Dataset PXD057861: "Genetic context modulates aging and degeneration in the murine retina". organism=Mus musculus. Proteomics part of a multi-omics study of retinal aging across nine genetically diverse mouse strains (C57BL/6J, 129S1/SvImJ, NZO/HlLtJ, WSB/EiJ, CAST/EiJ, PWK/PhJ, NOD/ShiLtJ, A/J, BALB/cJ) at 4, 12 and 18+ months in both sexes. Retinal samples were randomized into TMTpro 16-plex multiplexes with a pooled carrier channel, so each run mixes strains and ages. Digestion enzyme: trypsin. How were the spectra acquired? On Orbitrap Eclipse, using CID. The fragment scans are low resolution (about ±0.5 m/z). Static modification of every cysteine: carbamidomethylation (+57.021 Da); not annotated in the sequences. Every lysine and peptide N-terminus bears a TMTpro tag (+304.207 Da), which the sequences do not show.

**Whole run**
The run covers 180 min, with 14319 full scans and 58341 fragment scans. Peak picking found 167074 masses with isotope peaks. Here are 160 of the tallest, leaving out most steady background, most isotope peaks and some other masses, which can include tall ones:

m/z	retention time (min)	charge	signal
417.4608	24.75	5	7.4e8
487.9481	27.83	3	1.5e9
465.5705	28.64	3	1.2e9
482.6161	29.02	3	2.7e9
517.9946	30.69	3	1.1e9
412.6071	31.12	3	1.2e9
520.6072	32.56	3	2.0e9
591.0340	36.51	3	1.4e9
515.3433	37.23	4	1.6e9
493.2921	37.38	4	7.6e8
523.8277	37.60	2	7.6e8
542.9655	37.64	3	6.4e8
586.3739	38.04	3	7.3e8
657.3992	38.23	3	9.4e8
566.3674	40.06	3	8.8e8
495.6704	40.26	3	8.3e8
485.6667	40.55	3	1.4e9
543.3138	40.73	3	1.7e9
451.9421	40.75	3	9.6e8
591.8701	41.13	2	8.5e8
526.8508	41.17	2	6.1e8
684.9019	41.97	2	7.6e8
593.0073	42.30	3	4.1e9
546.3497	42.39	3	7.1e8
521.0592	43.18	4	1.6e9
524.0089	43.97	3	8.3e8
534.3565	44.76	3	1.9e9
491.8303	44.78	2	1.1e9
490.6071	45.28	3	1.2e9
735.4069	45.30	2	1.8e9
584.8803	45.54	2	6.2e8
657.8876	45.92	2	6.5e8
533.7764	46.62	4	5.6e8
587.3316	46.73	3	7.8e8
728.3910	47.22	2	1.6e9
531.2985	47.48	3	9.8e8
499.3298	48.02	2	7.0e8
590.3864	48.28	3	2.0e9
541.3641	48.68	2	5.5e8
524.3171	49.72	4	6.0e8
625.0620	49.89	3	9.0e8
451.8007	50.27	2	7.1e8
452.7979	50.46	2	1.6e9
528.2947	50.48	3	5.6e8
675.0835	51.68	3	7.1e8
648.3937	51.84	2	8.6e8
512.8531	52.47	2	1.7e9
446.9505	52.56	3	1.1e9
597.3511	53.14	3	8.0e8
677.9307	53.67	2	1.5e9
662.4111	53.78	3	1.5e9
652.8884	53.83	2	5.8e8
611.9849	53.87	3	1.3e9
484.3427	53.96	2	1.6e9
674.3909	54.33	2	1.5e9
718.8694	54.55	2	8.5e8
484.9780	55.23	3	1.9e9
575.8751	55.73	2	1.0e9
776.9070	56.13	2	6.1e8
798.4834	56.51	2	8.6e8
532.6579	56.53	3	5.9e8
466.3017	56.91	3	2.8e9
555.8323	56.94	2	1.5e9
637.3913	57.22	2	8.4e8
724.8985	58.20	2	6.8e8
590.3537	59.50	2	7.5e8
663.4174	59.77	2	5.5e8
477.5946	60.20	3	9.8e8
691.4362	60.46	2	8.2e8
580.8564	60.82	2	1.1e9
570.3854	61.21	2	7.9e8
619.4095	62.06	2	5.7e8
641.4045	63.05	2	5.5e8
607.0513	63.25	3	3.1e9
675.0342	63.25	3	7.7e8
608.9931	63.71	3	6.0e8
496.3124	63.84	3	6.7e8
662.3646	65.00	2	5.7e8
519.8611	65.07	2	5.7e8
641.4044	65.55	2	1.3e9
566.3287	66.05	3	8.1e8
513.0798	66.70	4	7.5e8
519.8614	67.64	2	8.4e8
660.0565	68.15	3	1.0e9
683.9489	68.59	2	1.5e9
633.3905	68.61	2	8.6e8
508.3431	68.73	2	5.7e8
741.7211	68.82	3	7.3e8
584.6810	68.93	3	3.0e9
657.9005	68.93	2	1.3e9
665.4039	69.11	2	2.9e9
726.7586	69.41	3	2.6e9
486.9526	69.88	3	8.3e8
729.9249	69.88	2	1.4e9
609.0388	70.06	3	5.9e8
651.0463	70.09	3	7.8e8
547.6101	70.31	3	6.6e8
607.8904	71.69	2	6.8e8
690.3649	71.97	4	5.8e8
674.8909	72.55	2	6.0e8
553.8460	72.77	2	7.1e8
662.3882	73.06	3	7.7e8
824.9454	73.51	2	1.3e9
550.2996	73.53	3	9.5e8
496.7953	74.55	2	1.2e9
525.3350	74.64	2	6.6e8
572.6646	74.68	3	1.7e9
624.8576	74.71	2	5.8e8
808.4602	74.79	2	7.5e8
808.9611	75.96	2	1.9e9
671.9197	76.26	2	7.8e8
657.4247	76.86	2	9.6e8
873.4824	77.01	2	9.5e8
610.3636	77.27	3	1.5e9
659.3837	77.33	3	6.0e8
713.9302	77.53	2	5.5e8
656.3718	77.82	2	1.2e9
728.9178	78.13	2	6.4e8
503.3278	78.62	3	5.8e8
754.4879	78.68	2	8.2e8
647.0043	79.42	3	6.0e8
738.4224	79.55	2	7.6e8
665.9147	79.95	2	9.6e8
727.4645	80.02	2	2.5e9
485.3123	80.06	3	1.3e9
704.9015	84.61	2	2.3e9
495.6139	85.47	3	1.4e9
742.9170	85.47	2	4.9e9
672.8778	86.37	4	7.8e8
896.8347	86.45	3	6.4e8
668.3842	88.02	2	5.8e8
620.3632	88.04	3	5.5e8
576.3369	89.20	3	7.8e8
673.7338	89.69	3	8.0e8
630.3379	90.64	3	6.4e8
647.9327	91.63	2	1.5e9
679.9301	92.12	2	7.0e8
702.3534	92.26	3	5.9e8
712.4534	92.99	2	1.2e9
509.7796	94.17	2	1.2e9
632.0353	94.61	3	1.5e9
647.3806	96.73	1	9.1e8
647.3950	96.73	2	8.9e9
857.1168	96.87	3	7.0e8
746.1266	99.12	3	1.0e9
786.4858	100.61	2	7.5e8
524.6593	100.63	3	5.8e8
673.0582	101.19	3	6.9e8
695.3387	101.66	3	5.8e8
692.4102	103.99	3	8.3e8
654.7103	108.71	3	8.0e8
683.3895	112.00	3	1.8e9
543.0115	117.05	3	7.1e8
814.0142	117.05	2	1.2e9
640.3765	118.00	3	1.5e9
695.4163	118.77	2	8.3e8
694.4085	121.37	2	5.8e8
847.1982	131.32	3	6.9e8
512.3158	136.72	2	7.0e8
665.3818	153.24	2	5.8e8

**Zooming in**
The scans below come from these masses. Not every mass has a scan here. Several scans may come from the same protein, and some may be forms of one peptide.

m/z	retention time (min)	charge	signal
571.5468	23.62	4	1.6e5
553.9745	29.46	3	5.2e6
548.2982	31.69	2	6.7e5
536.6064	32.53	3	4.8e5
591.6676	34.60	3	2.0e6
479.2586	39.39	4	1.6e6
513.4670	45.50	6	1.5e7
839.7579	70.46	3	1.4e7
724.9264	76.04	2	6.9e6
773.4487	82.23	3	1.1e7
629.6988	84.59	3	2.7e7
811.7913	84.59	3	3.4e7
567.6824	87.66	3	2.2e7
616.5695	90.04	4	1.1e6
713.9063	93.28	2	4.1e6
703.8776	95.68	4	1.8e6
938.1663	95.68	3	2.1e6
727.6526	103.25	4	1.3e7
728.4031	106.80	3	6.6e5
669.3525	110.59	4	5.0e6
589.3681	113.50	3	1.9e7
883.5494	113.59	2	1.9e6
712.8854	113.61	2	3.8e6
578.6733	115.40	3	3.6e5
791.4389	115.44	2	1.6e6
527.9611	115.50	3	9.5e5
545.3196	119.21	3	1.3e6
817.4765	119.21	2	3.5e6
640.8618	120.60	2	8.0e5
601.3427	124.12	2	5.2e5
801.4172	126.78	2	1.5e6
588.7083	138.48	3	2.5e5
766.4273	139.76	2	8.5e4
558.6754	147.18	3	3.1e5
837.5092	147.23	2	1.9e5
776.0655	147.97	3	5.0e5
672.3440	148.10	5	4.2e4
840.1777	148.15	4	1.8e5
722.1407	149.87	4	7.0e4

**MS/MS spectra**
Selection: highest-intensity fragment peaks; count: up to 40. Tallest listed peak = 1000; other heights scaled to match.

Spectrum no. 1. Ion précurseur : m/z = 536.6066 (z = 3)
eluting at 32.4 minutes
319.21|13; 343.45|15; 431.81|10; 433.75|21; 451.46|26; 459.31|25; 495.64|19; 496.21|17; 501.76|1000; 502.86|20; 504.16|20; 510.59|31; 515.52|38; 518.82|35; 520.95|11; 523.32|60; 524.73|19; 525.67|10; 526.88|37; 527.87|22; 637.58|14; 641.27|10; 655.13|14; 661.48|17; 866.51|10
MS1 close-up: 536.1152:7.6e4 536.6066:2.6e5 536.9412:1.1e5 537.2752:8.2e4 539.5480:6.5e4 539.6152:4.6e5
Labelled peaks: -
Likeliest peptide: none found

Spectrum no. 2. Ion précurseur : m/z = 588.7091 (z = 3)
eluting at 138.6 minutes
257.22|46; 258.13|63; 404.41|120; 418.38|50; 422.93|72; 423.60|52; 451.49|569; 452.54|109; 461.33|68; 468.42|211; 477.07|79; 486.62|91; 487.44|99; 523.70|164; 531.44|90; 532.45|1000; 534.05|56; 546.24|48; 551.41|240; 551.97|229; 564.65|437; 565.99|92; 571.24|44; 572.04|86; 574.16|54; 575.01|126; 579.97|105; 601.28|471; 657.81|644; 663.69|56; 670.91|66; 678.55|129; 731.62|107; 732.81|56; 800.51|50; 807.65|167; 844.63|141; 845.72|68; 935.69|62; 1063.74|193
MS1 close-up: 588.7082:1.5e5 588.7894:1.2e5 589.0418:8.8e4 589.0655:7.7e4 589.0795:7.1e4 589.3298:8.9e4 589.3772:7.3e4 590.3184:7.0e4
Labelled peaks: 451.49 (y1) | 564.65 (y2) | 663.69 (y3) | 418.38 (b1) | 531.44 (b2) | 731.62 (b4) | 844.63 (b5) | 422.93 (b5 2+) | 551.41 (b7 2+) | 601.28 (b8 2+) | 657.81 (b9 2+) | 452.54 (y1 iso1) | 732.81 (b4 iso1) | 845.72 (b5 iso1)
Likeliest peptide: LIEALQEVLK
Match probability: 99%

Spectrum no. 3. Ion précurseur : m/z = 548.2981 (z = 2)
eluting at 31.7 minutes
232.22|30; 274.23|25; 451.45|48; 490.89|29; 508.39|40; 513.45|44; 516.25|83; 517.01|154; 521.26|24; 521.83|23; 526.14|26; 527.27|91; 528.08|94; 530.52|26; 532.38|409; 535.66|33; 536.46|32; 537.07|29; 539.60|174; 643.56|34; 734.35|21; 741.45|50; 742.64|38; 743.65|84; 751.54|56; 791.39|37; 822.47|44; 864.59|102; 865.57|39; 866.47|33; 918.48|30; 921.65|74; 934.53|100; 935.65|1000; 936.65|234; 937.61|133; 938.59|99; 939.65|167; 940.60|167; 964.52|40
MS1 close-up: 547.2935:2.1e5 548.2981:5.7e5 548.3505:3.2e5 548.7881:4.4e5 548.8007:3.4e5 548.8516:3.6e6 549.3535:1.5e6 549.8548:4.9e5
Labelled peaks: 232.22 (y2) | 751.54 (b4) | 864.59 (b5) | 921.65 (b6) | 734.35 (b4-NH3) | 508.39 (a2) | 539.60 (p-H2O 2+) | 865.57 (b5 iso1)
Likeliest peptide: CATNIGR
Match probability: 90%

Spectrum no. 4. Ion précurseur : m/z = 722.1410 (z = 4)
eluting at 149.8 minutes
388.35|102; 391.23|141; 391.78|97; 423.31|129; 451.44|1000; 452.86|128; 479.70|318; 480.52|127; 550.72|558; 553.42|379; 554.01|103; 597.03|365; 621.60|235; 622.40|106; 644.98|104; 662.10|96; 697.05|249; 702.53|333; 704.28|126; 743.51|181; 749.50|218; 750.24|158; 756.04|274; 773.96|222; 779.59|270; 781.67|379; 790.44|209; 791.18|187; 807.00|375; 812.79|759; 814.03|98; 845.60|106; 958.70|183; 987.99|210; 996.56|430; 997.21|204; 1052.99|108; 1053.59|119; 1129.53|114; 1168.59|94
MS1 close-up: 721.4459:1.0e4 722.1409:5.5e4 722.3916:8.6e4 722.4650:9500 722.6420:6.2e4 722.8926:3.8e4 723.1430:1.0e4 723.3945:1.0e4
Labelled peaks: 451.44 (y1) | 550.72 (y2) | 621.60 (y3) | 781.67 (y4) | 790.44 (y11 2+) | 845.60 (b5) | 958.70 (b6) | 597.03 (b8 2+) | 702.53 (b10 2+) | 996.56 (b15 2+) | 1168.59 (b18 2+) | 622.40 (y3 iso1)
Likeliest peptide: ELLNALFSNPMDDNLICAVK
Match probability: 90%

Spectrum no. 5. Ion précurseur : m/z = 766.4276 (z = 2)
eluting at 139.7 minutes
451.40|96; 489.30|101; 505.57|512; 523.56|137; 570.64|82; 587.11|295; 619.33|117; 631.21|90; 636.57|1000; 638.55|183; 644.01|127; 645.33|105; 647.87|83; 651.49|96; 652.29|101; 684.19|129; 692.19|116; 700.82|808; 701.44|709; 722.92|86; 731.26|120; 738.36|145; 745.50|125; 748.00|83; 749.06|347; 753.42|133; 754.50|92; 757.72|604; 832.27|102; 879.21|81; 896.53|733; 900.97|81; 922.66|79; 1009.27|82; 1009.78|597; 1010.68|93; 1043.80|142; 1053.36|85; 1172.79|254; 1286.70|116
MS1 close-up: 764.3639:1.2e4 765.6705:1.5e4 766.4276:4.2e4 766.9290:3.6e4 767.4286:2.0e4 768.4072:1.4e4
Labelled peaks: 523.56 (y4) | 896.53 (y7) | 1043.80 (y8) | 489.30 (b2) | 1009.78 (b6) | 1172.79 (b7) | 1286.70 (b8) | 505.57 (y4-H2O) | 636.57 (y5 or b3) | 757.72 (p-H2O 2+) | 1010.68 (b6 iso1)
Likeliest peptide: IAFPYLYNNL
Match probability: 99%

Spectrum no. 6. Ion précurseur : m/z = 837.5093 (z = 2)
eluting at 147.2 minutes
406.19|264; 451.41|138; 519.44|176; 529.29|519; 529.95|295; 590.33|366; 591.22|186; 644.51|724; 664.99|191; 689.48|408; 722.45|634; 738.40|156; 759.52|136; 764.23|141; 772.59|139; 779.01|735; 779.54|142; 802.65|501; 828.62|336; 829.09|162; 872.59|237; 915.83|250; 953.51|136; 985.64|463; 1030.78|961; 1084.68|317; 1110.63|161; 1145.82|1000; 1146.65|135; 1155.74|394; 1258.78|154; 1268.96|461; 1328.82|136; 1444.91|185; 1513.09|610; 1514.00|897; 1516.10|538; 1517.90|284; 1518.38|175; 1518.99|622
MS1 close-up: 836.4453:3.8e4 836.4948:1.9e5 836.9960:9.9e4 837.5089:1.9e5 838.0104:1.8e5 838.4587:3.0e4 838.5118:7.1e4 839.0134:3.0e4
Labelled peaks: 529.29 (y4) | 644.51 (y5) | 759.52 (y6) | 872.59 (y7) | 985.64 (y8) | 1084.68 (y9) | 1155.74 (y10) | 1268.96 (y11) | 406.19 (b1) | 519.44 (b2) | 590.33 (b3) | 689.48 (b4) | 802.65 (b5) | 915.83 (b6) | 1030.78 (b7) | 1145.82 (b8) | 1258.78 (b9) | 828.62 (p-H2O 2+) | 591.22 (b3 iso1) | 1146.65 (b8 iso1)
Likeliest peptide: TIAVLLDDILQR
Match probability: 99%

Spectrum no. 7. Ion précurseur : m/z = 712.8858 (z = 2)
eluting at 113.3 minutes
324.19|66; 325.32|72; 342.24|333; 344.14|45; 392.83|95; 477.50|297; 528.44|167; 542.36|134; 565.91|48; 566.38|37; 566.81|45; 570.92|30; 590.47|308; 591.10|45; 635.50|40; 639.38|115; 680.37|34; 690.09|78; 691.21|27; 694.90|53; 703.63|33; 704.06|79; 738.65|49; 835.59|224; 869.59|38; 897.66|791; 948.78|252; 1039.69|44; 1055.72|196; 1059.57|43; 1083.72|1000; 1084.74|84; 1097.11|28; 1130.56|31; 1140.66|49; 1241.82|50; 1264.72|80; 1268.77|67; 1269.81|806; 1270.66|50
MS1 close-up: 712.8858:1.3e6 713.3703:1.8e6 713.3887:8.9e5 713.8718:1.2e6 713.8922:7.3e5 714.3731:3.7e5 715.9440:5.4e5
Labelled peaks: -
Likeliest peptide: unassigned

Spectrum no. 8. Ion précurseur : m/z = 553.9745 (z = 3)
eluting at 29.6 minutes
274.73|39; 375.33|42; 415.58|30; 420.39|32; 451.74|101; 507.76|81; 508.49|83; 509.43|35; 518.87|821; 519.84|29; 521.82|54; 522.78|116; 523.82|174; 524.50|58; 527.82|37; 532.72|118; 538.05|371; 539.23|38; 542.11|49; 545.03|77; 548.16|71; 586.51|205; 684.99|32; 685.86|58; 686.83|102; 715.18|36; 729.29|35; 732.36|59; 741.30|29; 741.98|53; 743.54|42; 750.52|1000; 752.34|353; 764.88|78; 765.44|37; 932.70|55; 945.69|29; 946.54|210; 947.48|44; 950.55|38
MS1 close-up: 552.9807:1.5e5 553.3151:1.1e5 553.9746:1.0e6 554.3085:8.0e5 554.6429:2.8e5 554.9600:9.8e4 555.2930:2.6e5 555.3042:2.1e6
Labelled peaks: 375.33 (y3) | 508.49 (y11 2+) | 274.73 (b2 2+) | 945.69 (b7) | 538.05 (b8 2+) | 686.83 (b12 2+) | 743.54 (b13 2+) | 586.51 (b9 2+ or y6)
Likeliest peptide: SRPASAAEPGGSLR
Match probability: 98%

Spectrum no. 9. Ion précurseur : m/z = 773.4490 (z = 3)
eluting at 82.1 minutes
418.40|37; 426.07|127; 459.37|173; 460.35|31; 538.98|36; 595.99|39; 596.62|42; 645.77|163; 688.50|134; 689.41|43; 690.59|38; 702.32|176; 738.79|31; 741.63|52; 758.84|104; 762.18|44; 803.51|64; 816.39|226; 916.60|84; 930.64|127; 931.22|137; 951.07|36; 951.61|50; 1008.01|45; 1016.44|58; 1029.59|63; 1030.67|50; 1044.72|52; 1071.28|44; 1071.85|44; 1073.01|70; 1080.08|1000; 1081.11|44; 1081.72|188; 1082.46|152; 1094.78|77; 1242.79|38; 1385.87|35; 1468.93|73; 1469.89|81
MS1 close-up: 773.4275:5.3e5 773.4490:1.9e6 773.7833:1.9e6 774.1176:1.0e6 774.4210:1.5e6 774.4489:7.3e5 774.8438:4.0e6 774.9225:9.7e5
Labelled peaks: 459.37 (y4) | 688.50 (y6) | 803.51 (y7) | 916.60 (y8) | 1029.59 (y9) | 1242.79 (y11) | 1468.93 (y13) | 951.07 (y14 2+) | 418.40 (b1) | 426.07 (b2 2+) | 538.98 (b4 2+) | 595.99 (b5 2+) | 645.77 (b6 2+) | 702.32 (b7 2+) | 758.84 (b8 2+) | 816.39 (b9 2+) | 930.64 (b11 2+) | 1016.44 (b13 2+) | 1073.01 (b14 2+) | 460.35 (y4 iso1) | 689.41 (y6 iso1) | 1030.67 (y9 iso1) | 1469.89 (y13 iso1)
Likeliest peptide: LKPENVLLDNDGNIR
Match probability: 99%

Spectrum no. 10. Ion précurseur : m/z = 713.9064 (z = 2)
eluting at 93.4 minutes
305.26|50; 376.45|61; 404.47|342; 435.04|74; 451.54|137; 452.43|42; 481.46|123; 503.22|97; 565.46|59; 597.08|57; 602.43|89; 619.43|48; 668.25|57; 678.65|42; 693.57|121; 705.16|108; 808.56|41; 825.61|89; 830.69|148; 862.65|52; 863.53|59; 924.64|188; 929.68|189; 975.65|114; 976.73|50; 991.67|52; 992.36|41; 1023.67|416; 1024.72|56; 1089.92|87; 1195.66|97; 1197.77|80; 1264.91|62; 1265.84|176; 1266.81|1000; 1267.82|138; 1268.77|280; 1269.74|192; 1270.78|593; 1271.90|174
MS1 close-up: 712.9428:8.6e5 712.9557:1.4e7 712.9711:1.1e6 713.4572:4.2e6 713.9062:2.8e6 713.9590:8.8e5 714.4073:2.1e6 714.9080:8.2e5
Labelled peaks: 825.61 (y6) | 924.64 (y7) | 1023.67 (y8) | 404.47 (b1) | 602.43 (b3) | 830.69 (b5) | 929.68 (b6) | 1089.92 (b7) | 481.46 (y3-NH3) | 693.57 (y5-NH3) | 808.56 (y6-NH3) | 376.45 (a1) | 503.22 (b2 or y8-H2O 2+) | 705.16 (p-H2O 2+) | 1024.72 (y8 iso1)
Likeliest peptide: VVVDLVCYR
Match probability: 99%

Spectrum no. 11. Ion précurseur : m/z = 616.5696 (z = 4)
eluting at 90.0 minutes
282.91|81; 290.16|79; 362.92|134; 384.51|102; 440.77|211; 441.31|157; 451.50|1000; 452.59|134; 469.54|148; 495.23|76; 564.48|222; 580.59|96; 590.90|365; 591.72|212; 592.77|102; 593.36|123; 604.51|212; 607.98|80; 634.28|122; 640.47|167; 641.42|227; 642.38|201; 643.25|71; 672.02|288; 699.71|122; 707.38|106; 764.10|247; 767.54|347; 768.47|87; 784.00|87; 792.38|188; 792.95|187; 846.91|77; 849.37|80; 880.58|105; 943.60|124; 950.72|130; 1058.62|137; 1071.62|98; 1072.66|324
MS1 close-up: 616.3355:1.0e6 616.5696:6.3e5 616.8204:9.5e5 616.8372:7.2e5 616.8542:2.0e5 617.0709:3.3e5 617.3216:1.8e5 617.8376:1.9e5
Labelled peaks: 451.50 (y1) | 564.48 (y2) | 282.91 (y2 2+) | 362.92 (y3 2+) | 764.10 (y10 2+) | 792.38 (y11 2+) | 849.37 (y12 2+) | 604.51 (b3) | 767.54 (b4) | 880.58 (b5) | 590.90 (b8 2+) | 640.47 (b9 2+) | 950.72 (b14 2+) | 452.59 (y1 iso1) | 768.47 (b4 iso1)
Likeliest peptide: EVAYLGNEVSDEECLK
Match probability: 99%

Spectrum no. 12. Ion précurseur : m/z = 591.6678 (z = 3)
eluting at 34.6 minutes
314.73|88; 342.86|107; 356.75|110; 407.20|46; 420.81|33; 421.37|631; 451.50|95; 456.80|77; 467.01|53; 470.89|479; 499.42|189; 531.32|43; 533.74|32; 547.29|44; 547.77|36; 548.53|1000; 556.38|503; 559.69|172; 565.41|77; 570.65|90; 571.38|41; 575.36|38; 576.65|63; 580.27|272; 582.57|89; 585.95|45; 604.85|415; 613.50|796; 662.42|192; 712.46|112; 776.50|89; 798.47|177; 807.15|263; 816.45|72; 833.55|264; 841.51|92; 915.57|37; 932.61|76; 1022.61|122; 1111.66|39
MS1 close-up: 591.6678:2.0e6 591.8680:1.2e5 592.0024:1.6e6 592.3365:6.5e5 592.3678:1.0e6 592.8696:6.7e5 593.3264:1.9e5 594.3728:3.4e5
Labelled peaks: 548.53 (y2) | 776.50 (y4) | 833.55 (y5) | 932.61 (y6) | 467.01 (y6 2+) | 575.36 (b3) | 712.46 (b4) | 356.75 (b4 2+) | 841.51 (b5) | 421.37 (b5 2+) | 470.89 (b6 2+) | 499.42 (b7 2+) | 1111.66 (b8) | 556.38 (b8 2+) | 613.50 (b9 2+) | 816.45 (y5-NH3) | 915.57 (y6-NH3) | 451.50 (y1 or y10-H2O 3+) | 585.95 (p-H2O 3+)
Likeliest peptide: VNGHEVGNNPK
Match probability: 99%

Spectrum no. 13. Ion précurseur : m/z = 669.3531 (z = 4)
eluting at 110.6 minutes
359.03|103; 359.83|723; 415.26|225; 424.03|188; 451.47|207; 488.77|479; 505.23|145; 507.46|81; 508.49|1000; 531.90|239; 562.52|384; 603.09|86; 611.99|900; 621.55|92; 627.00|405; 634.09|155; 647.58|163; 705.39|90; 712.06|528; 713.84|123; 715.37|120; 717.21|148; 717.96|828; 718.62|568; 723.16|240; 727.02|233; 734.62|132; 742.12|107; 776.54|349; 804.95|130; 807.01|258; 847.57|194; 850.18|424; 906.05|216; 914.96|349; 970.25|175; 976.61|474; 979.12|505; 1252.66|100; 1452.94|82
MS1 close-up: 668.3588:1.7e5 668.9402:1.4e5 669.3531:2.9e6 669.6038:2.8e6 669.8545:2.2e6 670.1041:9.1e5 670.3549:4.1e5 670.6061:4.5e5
Labelled peaks: 451.47 (y1) | 508.49 (y2) | 621.55 (y3) | 718.62 (y4) | 359.83 (y4 2+) | 424.03 (y5 2+) | 531.90 (y7 2+) | 611.99 (y8 2+) | 712.06 (y10 2+) | 776.54 (y11 2+) | 850.18 (y12 2+) | 647.58 (b3) | 734.62 (b4) | 847.57 (b5) | 976.61 (b6) | 562.52 (b7 2+) | 1252.66 (b8) | 627.00 (b8 2+) | 1452.94 (b10) | 727.02 (b10 2+) | 807.01 (b11 2+) | 979.12 (b14 2+) | 717.96 (b10-H2O 2+) | 970.25 (b14-H2O 2+) | 914.96 (b13 2+ or y13 2+)
Likeliest peptide: DNLSLEFESLCSEQPIGK
Match probability: 99%

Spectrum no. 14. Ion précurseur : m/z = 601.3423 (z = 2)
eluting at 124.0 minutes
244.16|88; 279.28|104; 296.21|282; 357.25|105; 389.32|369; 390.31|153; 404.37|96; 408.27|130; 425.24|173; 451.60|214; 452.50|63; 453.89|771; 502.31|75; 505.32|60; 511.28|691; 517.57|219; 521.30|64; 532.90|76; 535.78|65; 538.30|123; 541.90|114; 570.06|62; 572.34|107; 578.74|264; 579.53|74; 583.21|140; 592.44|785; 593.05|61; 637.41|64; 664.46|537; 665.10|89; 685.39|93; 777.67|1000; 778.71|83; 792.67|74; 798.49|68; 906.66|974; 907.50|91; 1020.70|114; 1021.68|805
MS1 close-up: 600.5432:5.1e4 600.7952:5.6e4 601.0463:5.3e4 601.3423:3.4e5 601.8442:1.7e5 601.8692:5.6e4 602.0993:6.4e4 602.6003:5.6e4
Labelled peaks: 296.21 (y2) | 425.24 (y3) | 538.30 (y4) | 685.39 (y5) | 798.49 (y6) | 404.37 (b1) | 517.57 (b2) | 664.46 (b3) | 777.67 (b4) | 906.66 (b5) | 1020.70 (b6) | 408.27 (y3-NH3) | 521.30 (y4-NH3) | 592.44 (p-H2O 2+) | 778.71 (b4 iso1) | 907.50 (b5 iso1)
Likeliest peptide: VIFLENY
Match probability: 99%

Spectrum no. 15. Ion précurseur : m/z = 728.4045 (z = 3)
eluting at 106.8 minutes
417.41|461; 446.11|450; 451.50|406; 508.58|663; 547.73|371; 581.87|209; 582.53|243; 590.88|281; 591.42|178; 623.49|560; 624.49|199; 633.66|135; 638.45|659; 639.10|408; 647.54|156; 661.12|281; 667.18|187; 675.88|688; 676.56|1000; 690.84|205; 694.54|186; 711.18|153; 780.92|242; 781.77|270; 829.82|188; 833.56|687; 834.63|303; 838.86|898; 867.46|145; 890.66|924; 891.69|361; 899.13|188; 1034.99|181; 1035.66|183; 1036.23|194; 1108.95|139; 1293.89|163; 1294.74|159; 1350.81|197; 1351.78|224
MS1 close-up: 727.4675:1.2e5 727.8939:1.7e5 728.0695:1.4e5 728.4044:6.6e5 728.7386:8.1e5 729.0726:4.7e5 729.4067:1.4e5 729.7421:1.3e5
Labelled peaks: 451.50 (y1) | 508.58 (y2) | 623.49 (y3) | 833.56 (y5) | 417.41 (y5 2+) | 890.66 (y6) | 446.11 (y6 2+) | 547.73 (b6 2+) | 590.88 (b7 2+) | 1293.89 (b8) | 647.54 (b8 2+) | 1350.81 (b9) | 675.88 (b9 2+) | 780.92 (b11 2+) | 838.86 (b12 2+) | 581.87 (b7-H2O 2+) | 638.45 (b8-H2O 2+) | 667.18 (b9-H2O 2+) | 829.82 (b12-H2O 2+) | 624.49 (y3 iso1) | 834.63 (y5 iso1) | 891.69 (y6 iso1) | 1294.74 (b8 iso1)
Likeliest peptide: LHFFDESLGPLDGK
Match probability: 99%

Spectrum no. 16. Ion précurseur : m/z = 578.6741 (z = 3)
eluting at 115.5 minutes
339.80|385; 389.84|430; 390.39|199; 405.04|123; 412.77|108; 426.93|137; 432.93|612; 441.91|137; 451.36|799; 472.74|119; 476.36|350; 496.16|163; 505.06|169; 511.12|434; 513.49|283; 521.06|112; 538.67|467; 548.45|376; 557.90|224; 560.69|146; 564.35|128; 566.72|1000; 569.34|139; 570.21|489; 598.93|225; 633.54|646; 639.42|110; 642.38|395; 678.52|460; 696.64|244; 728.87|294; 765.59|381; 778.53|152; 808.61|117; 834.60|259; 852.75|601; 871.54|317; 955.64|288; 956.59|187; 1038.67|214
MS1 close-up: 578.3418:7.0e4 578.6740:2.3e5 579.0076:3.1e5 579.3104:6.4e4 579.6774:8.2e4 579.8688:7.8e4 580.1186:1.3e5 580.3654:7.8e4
Labelled peaks: 451.36 (y1) | 538.67 (y2) | 639.42 (y3) | 696.64 (y4) | 441.91 (y5 2+) | 765.59 (b4) | 852.75 (b5) | 426.93 (b5 2+) | 1038.67 (b6) | 548.45 (b7 2+) | 598.93 (b8 2+) | 642.38 (b9 2+) | 834.60 (b5-H2O) | 511.12 (b6-H2O 2+) | 633.54 (b9-H2O 2+) | 390.39 (a1)
Likeliest peptide: LSFLSWGTSK
Match probability: 99%

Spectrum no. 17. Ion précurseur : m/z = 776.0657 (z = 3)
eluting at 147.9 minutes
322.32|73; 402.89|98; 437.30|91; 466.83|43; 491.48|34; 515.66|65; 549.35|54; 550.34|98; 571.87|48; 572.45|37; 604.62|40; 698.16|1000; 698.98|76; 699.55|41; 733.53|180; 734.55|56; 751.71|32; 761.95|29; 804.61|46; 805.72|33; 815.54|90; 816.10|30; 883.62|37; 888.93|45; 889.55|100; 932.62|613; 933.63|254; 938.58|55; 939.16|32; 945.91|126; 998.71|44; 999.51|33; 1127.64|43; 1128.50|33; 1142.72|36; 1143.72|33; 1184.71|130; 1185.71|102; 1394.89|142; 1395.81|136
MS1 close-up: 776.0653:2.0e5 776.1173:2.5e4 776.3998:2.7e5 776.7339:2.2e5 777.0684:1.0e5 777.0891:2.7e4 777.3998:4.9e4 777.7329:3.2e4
Labelled peaks: 322.32 (y2) | 437.30 (y3) | 550.34 (y4) | 883.62 (y6) | 998.71 (y7) | 1127.64 (y8) | 1184.71 (y9) | 1394.89 (y11) | 698.16 (y11 2+) | 761.95 (y12 2+) | 491.48 (b1) | 604.62 (b2) | 733.53 (b3) | 804.61 (b4) | 402.89 (b4 2+) | 932.62 (b5) | 1142.72 (b7) | 815.54 (b11 2+) | 945.91 (b13 2+) | 734.55 (b3 iso1) | 933.63 (b5 iso1) | 999.51 (y7 iso1) | 1128.50 (y8 iso1) | 1143.72 (b7 iso1) | 1185.71 (y9 iso1) | 1395.81 (y11 iso1)
Likeliest peptide: WLEAQPIGEDWFLDFR
Match probability: 99%

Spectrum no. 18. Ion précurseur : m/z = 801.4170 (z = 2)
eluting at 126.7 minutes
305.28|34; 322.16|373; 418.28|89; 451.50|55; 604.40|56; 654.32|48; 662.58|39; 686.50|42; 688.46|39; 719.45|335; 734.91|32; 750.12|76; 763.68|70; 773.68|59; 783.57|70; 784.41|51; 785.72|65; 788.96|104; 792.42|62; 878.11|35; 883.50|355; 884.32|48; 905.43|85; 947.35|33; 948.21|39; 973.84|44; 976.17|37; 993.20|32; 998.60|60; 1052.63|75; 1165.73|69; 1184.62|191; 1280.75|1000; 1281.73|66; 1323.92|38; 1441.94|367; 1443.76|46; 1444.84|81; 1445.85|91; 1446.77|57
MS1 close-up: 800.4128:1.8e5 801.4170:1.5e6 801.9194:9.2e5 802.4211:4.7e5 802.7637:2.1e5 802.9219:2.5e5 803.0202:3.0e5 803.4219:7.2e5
Relative to scan 17, the neutral mass is about 724.36 Da lighter. Shared peaks include that scan's y2, y6, y7 and y9. Moved by the same mass: that scan's b7 to 418.28 (b1 here).
Labelled peaks: 322.16 (y2) | 883.50 (y6) | 998.60 (y7) | 1184.62 (y9) | 418.28 (b1) | 604.40 (b3) | 719.45 (b4) | 905.43 (b5) | 1052.63 (b6) | 1165.73 (b7) | 1280.75 (b8) | 305.28 (y2-NH3) | 792.42 (p-H2O 2+) | 884.32 (y6 iso1) | 1281.73 (b8 iso1)
Likeliest peptide: IGEDWFLDFR
Match probability: 99%

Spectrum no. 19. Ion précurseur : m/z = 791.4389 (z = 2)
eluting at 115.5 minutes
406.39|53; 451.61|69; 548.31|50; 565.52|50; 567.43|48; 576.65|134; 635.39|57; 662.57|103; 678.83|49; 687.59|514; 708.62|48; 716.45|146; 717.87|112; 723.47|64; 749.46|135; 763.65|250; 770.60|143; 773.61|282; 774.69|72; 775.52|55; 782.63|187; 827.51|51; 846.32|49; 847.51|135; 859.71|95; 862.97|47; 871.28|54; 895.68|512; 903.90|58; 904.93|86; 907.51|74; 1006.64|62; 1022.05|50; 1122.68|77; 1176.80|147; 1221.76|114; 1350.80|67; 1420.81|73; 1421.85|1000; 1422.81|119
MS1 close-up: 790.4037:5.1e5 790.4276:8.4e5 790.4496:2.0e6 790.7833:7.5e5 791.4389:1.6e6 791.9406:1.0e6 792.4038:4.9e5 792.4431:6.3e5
Labelled peaks: 687.59 (y5) | 859.71 (y7) | 1006.64 (y8) | 1176.80 (y10) | 406.39 (b1) | 576.65 (b3) | 723.47 (b4) | 895.68 (b6) | 1122.68 (b8) | 1221.76 (b9) | 782.63 (p-H2O 2+)
Likeliest peptide: TGLFGDLNVWR
Match probability: 99%

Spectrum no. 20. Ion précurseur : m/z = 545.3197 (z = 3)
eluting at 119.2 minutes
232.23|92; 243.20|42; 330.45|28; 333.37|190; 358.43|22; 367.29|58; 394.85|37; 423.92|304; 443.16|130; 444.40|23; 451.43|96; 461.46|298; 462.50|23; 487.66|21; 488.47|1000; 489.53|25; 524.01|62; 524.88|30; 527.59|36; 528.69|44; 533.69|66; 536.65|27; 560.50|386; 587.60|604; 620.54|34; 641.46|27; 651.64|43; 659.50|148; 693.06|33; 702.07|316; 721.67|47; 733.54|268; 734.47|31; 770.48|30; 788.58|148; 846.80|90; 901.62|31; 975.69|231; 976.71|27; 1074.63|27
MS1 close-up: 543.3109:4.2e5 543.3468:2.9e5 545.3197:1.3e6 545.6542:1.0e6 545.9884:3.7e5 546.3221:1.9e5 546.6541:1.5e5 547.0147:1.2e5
Labelled peaks: 232.23 (y2) | 333.37 (y3) | 461.46 (y4) | 560.50 (y5) | 659.50 (y6) | 330.45 (y6 2+) | 788.58 (y7) | 394.85 (y7 2+) | 901.62 (y8) | 451.43 (y8 2+) | 620.54 (b3) | 733.54 (b4) | 846.80 (b5) | 423.92 (b5 2+) | 975.69 (b6) | 488.47 (b6 2+) | 587.60 (b8 2+) | 651.64 (b9 2+) | 702.07 (b10 2+) | 693.06 (b10-H2O 2+) | 721.67 (b11-H2O 2+) | 462.50 (y4 iso1) | 734.47 (b4 iso1) | 976.71 (b6 iso1)
Likeliest peptide: IDSILEVVQTGR
Match probability: 99%

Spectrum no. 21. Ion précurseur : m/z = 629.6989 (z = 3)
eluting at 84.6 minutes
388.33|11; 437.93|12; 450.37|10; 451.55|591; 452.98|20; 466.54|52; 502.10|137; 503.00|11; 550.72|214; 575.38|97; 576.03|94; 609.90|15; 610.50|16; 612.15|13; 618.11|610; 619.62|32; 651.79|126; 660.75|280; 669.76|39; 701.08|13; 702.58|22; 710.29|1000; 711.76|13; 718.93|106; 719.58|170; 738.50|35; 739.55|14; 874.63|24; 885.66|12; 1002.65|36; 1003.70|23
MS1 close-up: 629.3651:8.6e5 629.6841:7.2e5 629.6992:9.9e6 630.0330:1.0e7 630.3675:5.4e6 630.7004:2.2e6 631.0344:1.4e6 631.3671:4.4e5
Labelled peaks: 451.55 (y1) | 550.72 (y2) | 651.79 (y3) | 738.50 (y4) | 874.63 (b5) | 466.54 (b6 2+) | 1002.65 (b7) | 502.10 (b7 2+) | 575.38 (b8 2+) | 718.93 (b11 2+) | 710.29 (b11-H2O 2+) | 660.75 (b3 or b10-H2O 2+) | 739.55 (y4 iso1) | 1003.70 (b7 iso1)
Likeliest peptide: NIQDVGAFSTVK
Match probability: 99%

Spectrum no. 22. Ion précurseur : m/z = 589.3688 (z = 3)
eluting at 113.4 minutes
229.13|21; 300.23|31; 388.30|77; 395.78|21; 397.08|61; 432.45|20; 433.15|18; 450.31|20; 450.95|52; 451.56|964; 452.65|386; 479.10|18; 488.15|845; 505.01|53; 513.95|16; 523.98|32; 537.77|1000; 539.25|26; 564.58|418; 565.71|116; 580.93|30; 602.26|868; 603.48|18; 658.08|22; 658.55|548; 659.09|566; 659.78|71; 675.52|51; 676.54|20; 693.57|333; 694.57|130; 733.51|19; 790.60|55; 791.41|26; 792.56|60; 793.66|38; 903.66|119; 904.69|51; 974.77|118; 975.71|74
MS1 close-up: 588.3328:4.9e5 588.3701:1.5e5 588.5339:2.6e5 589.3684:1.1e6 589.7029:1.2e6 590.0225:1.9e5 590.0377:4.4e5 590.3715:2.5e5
Labelled peaks: 451.56 (y1) | 564.58 (y2) | 693.57 (y3) | 792.56 (y4) | 397.08 (y4 2+) | 432.45 (y5 2+) | 733.51 (b4) | 790.60 (b5) | 395.78 (b5 2+) | 903.66 (b6) | 974.77 (b7) | 488.15 (b7 2+) | 537.77 (b8 2+) | 602.26 (b9 2+) | 658.55 (b10 2+) | 565.71 (y2 iso1) | 694.57 (y3 iso1) | 791.41 (b5 iso1) | 793.66 (y4 iso1) | 904.69 (b6 iso1) | 975.71 (b7 iso1)
Likeliest peptide: ISDLGLAVELK
Match probability: 99%

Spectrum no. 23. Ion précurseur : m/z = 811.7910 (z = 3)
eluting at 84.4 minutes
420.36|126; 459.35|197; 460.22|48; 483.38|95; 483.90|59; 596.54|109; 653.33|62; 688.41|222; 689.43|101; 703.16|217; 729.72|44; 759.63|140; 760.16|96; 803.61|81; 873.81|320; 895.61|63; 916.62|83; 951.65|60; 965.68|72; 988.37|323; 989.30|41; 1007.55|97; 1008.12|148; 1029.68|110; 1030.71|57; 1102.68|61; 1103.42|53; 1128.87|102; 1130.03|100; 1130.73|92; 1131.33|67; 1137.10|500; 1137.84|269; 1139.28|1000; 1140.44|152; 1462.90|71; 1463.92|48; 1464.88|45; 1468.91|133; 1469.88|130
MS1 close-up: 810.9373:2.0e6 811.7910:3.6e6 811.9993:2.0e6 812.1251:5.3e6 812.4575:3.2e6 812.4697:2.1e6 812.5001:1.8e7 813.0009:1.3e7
Against scan 9, the neutral mass is about 115.03 Da heavier. The peaks in common include scan 9's y6, y7, y8, y9 and y13. Moved by the same mass, divided by the ion's charge: scan 9's b2 2+ to 483.38 (b3 2+ here), b4 2+ to 596.54 (b5 2+ here), b6 2+ to 703.16 (b7 2+ here), b7 2+ to 759.63 (b8 2+ here), b9 2+ to 873.81 (b10 2+ here).
Labelled peaks: 688.41 (y6) | 803.61 (y7) | 916.62 (y8) | 1029.68 (y9) | 1128.87 (y10) | 1468.91 (y13) | 420.36 (b1) | 965.68 (b3) | 483.38 (b3 2+) | 596.54 (b5 2+) | 703.16 (b7 2+) | 759.63 (b8 2+) | 873.81 (b10 2+) | 988.37 (b12 2+) | 1007.55 (y15 2+ or b13-H2O 2+) | 689.43 (y6 iso1) | 1030.71 (y9 iso1) | 1469.88 (y13 iso1)
Likeliest peptide: DLKPENVLLDNDGNIR
Match probability: 99%

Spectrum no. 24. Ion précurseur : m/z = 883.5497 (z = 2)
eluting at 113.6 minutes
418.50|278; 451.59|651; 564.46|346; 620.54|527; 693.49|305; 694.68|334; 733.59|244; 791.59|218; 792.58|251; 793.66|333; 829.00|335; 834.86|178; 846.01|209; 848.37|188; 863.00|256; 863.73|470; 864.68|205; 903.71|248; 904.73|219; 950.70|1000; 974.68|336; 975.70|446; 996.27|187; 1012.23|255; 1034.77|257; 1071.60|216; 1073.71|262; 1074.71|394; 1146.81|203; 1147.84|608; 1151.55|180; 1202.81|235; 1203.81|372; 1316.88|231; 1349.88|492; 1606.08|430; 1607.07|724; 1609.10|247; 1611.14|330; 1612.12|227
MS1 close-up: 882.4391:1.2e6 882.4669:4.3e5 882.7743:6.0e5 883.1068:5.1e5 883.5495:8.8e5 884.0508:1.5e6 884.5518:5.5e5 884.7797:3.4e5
Same neutral mass as scan 22, at another charge and at about the same time. Shared peaks include scan 22's b4, b6, b7, y1, y2, y3 and y4.
Labelled peaks: 451.59 (y1) | 564.46 (y2) | 693.49 (y3) | 792.58 (y4) | 863.73 (y5) | 1146.81 (y8) | 418.50 (b1) | 620.54 (b3) | 733.59 (b4) | 903.71 (b6) | 974.68 (b7) | 1073.71 (b8) | 1202.81 (b9) | 864.68 (y5 iso1)
Likeliest peptide: ISDLGLAVELK
Match probability: 99%

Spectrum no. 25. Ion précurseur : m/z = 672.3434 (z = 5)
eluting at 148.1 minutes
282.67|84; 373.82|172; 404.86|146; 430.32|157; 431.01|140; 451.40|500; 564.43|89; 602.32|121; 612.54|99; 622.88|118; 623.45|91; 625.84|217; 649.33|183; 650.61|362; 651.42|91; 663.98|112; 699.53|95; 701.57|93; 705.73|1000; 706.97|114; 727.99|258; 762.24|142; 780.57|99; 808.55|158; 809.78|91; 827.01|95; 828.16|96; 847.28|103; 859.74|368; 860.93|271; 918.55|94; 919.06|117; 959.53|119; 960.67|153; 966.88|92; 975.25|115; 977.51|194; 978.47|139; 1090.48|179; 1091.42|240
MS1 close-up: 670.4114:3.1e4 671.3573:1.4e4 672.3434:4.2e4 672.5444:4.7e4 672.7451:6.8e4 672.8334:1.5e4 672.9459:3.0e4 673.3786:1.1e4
Labelled peaks: 451.40 (y1) | 564.43 (y2) | 808.55 (y4) | 404.86 (y4 2+) | 705.73 (y9 2+) | 762.24 (y10 2+) | 649.33 (b3) | 859.74 (b5) | 780.57 (b11 2+) | 918.55 (b13 2+) | 975.25 (b14 2+)
Likeliest peptide: SQEPLPDDDEEFELPEFVEPFLK
Match probability: 90%

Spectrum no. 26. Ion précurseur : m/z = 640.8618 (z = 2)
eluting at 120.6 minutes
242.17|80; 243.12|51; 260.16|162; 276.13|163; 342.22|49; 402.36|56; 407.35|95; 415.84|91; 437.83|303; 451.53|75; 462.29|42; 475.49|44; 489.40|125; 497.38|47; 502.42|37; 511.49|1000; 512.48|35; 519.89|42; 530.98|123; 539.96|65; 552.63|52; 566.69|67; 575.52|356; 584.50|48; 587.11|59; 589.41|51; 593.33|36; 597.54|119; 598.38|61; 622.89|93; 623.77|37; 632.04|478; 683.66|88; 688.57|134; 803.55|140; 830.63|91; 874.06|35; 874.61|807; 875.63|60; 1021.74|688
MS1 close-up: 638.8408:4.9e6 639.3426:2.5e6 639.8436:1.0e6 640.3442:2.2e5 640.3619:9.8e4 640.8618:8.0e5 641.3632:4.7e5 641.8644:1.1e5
Labelled peaks: 260.16 (y2) | 407.35 (y3) | 593.33 (y5) | 475.49 (b2) | 589.41 (b3) | 688.57 (b4) | 803.55 (b5) | 874.61 (b6) | 1021.74 (b7) | 242.17 (y2-H2O) | 632.04 (p-H2O 2+) | 875.63 (b6 iso1)
Likeliest peptide: LGNVDAFQL
Match probability: 99%

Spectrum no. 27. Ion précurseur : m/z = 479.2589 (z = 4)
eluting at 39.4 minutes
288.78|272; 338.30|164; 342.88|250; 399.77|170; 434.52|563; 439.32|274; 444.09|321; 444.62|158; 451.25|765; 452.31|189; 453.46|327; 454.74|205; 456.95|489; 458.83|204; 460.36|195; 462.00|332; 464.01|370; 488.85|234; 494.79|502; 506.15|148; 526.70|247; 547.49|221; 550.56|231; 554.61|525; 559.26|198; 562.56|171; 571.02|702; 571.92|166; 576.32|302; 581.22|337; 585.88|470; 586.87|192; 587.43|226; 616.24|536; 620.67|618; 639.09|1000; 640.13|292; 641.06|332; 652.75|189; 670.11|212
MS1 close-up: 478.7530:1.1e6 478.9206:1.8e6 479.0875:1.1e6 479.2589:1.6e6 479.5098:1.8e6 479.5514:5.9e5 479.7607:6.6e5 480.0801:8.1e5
Labelled peaks: 338.30 (y2) | 439.32 (y3) | 576.32 (y4) | 288.78 (y4 2+) | 616.24 (y10 2+) | 434.52 (b1) | 547.49 (b2) | 342.88 (b3 2+) | 399.77 (b4 2+) | 571.02 (b7 2+) | 620.67 (b8 2+) | 670.11 (b9 2+) | 456.95 (b5 2+ or y11 3+) | 559.26 (y9 2+ or y4-NH3)
Likeliest peptide: EIHNNVEVVHTYR
Match probability: 99%

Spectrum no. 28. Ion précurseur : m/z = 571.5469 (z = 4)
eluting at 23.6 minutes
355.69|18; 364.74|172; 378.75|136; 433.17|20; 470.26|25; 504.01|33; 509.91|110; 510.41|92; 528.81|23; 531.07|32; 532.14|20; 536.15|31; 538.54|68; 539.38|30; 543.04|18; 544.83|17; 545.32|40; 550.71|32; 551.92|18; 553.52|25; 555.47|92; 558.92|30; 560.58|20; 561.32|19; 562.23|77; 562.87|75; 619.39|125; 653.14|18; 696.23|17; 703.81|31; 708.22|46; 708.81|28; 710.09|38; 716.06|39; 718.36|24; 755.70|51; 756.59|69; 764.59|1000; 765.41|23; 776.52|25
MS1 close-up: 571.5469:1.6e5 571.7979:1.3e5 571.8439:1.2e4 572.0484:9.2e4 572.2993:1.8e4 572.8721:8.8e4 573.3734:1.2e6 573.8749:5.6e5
Labelled peaks: 716.06 (y13 2+) | 764.59 (y14 2+) | 510.41 (y14 3+) | 433.17 (b2) | 562.23 (b3) | 619.39 (b4) | 756.59 (b5) | 378.75 (b5 2+)
Likeliest peptide: GAEGHPGERPPHSVPNNAR
Match probability: 99%

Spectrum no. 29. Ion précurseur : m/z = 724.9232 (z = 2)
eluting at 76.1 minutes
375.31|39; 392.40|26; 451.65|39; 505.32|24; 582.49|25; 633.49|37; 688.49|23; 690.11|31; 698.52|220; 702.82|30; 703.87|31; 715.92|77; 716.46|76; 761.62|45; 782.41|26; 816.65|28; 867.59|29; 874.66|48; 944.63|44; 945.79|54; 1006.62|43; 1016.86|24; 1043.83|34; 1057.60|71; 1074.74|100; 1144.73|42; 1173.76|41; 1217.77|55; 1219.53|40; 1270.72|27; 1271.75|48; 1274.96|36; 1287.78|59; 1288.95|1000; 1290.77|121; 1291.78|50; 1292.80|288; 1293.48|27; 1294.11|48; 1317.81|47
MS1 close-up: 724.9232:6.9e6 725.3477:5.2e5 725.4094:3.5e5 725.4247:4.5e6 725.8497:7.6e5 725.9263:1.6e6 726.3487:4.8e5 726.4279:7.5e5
Labelled peaks: 375.31 (y3) | 688.49 (y6) | 816.65 (y7) | 944.63 (y8) | 392.40 (b1) | 505.32 (b2) | 633.49 (b3) | 761.62 (b4) | 874.66 (b5) | 945.79 (b6) | 1074.74 (b7) | 1173.76 (b8) | 1274.96 (b9)
Likeliest peptide: SLQQLAEVTR
Match probability: 99%

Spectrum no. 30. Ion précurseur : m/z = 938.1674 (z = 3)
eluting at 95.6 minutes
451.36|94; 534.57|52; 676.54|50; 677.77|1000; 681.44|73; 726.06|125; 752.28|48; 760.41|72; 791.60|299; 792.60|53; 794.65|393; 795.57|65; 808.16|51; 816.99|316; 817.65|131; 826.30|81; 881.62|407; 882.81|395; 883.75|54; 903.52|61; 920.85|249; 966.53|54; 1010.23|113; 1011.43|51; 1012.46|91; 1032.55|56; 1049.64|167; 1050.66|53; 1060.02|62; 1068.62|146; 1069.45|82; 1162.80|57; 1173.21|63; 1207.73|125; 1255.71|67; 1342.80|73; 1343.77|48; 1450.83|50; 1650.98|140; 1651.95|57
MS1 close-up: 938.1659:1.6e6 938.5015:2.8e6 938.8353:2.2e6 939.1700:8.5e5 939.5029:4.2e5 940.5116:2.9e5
Labelled peaks: 451.36 (y1) | 791.60 (y4) | 1049.64 (y6) | 1162.80 (y7) | 966.53 (y14 2+) | 1010.23 (y15 2+) | 534.57 (b2) | 681.44 (b3) | 794.65 (b4) | 881.62 (b5) | 1207.73 (b8) | 1450.83 (b10) | 726.06 (b10 2+) | 1650.98 (b12) | 826.30 (b12 2+) | 1068.62 (b16 2+) | 903.52 (y5-NH3) | 1032.55 (y6-NH3) | 760.41 (b11-H2O 2+) | 816.99 (b12-H2O 2+) | 792.60 (y4 iso1) | 795.57 (b4 iso1) | 1050.66 (y6 iso1) | 1651.95 (b12 iso1)
Likeliest peptide: TQFLSPTQNESLLEENPEK
Match probability: 99%

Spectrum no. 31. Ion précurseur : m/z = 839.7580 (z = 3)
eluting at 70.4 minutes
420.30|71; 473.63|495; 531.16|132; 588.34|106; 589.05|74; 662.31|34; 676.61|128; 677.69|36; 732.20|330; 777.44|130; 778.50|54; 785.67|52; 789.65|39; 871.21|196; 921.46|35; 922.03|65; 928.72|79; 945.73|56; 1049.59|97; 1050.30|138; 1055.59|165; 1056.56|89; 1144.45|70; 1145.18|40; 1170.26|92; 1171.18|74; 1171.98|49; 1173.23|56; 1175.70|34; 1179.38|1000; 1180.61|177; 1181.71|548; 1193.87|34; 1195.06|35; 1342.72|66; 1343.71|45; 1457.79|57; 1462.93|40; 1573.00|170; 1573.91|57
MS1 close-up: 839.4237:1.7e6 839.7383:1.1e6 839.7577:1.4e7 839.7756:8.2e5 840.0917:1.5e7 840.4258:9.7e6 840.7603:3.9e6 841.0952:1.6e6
Labelled peaks: 676.61 (y3) | 945.73 (y5) | 473.63 (y5 2+) | 531.16 (y6 2+) | 1175.70 (y7) | 588.34 (y7 2+) | 1462.93 (y10) | 732.20 (y10 2+) | 789.65 (y11 2+) | 871.21 (y12 2+) | 1049.59 (y15 2+) | 420.30 (b1) | 777.44 (b4) | 1055.59 (b6) | 1342.72 (b9) | 1457.79 (b10) | 1573.00 (b11) | 921.46 (b13 2+) | 677.69 (y3 iso1) | 778.50 (b4 iso1) | 1056.56 (b6 iso1) | 1343.71 (b9 iso1) | 1573.91 (b11 iso1)
Likeliest peptide: DIEDYDTADDDLRPQK
Match probability: 99%

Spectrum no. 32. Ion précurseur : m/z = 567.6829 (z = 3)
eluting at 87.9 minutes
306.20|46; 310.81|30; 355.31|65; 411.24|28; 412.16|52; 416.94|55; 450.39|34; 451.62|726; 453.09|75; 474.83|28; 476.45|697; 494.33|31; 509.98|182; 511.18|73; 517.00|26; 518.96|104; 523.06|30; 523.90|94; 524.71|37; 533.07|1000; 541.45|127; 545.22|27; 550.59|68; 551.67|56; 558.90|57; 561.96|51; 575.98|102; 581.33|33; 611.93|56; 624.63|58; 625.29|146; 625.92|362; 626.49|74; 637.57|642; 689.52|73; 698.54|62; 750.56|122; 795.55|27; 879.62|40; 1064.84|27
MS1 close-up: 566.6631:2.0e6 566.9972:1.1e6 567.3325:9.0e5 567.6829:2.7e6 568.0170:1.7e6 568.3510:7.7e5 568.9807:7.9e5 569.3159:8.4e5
Labelled peaks: 451.62 (y1) | 637.57 (y2) | 750.56 (y3) | 879.62 (y4) | 541.45 (b2) | 355.31 (b4 2+) | 412.16 (b5 2+) | 476.45 (b6 2+) | 1064.84 (b7) | 625.92 (b8 2+) | 561.96 (p-H2O 3+)
Likeliest peptide: HVPALELWK
Match probability: 99%

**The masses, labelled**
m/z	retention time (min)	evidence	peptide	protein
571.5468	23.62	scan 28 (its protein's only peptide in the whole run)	GAEGHPGERPPHSVPNNAR	Naa30 (rests on one peptide)
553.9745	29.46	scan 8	SRPASAAEPGGSLR	C2cd2l
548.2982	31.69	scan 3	CATNIGR	Ap3b2
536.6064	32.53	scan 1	unassigned	-
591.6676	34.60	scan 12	VNGHEVGNNPK	Pals2
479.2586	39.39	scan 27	EIHNNVEVVHTYR	Ndrg1
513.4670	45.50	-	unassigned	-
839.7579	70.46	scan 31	DIEDYDTADDDLRPQK	Grk1
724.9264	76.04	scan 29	SLQQLAEVTR	Prkcsh
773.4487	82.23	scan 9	LKPENVLLDNDGNIR	Grk1
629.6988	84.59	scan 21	NIQDVGAFSTVK	Grk1
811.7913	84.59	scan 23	DLKPENVLLDNDGNIR	Grk1
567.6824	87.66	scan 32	HVPALELWK	Grk1
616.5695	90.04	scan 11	EVAYLGNEVSDEECLK	Cmas
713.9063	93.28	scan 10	VVVDLVCYR	Ogdh
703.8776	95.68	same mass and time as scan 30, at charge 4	TQFLSPTQNESLLEENPEK	Ap3b2
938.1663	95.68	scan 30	TQFLSPTQNESLLEENPEK	Ap3b2
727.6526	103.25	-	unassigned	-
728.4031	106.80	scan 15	LHFFDESLGPLDGK	Rp1l1
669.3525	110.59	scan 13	DNLSLEFESLCSEQPIGK	Grk1
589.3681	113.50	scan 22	ISDLGLAVELK	Grk1
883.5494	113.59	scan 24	ISDLGLAVELK	Grk1
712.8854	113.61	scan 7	unassigned	-
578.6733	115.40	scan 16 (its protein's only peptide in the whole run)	LSFLSWGTSK	Rhpn2 (rests on one peptide)
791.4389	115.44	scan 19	TGLFGDLNVWR	Grk1
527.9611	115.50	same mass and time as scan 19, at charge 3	TGLFGDLNVWR	Grk1
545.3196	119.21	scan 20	IDSILEVVQTGR	Pals2
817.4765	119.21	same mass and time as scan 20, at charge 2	IDSILEVVQTGR	Pals2
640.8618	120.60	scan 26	LGNVDAFQL	Prpf8
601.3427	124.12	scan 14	VIFLENY	Pygm (or a close relative)
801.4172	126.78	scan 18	IGEDWFLDFR	Grk1
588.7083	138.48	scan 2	LIEALQEVLK	Cartpt (or a close relative)
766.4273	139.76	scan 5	IAFPYLYNNL	Prpf8
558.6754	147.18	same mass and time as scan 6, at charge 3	TIAVLLDDILQR	Ccdc126
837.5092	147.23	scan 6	TIAVLLDDILQR	Ccdc126
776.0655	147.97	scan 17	WLEAQPIGEDWFLDFR	Grk1
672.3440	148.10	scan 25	SQEPLPDDDEEFELPEFVEPFLK	Prpf8
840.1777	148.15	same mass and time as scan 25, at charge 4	SQEPLPDDDEEFELPEFVEPFLK	Prpf8
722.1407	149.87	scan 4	ELLNALFSNPMDDNLICAVK	Paip1

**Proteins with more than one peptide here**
- Scans 3 and 30: 2 peptides of AP-3 complex subunit beta-2 (Ap3b2, Q9JME5). These scans cover residues 249-267 and 436-442 of its 1082 residues.
- Scans 5, 25 and 26: 3 peptides of Pre-mRNA-processing-splicing factor 8 (Prpf8, Q99PV0). These scans cover residues 314-323, 367-389 and 566-574 of its 2335 residues.
- Scans 9, 13, 17, 18, 19, 21, 22, 23, 24, 31 and 32: 10 peptides of Rhodopsin kinase GRK1 (Grk1, Q9WVL4). These scans cover residues 52-69, 82-106, 179-194, 317-343, 483-494 and 525-535 of its 564 residues.
- Scans 12 and 20: 2 peptides of Protein PALS2 (Pals2, Q9JLB0). These scans cover residues 177-187 and 432-443 of its 553 residues.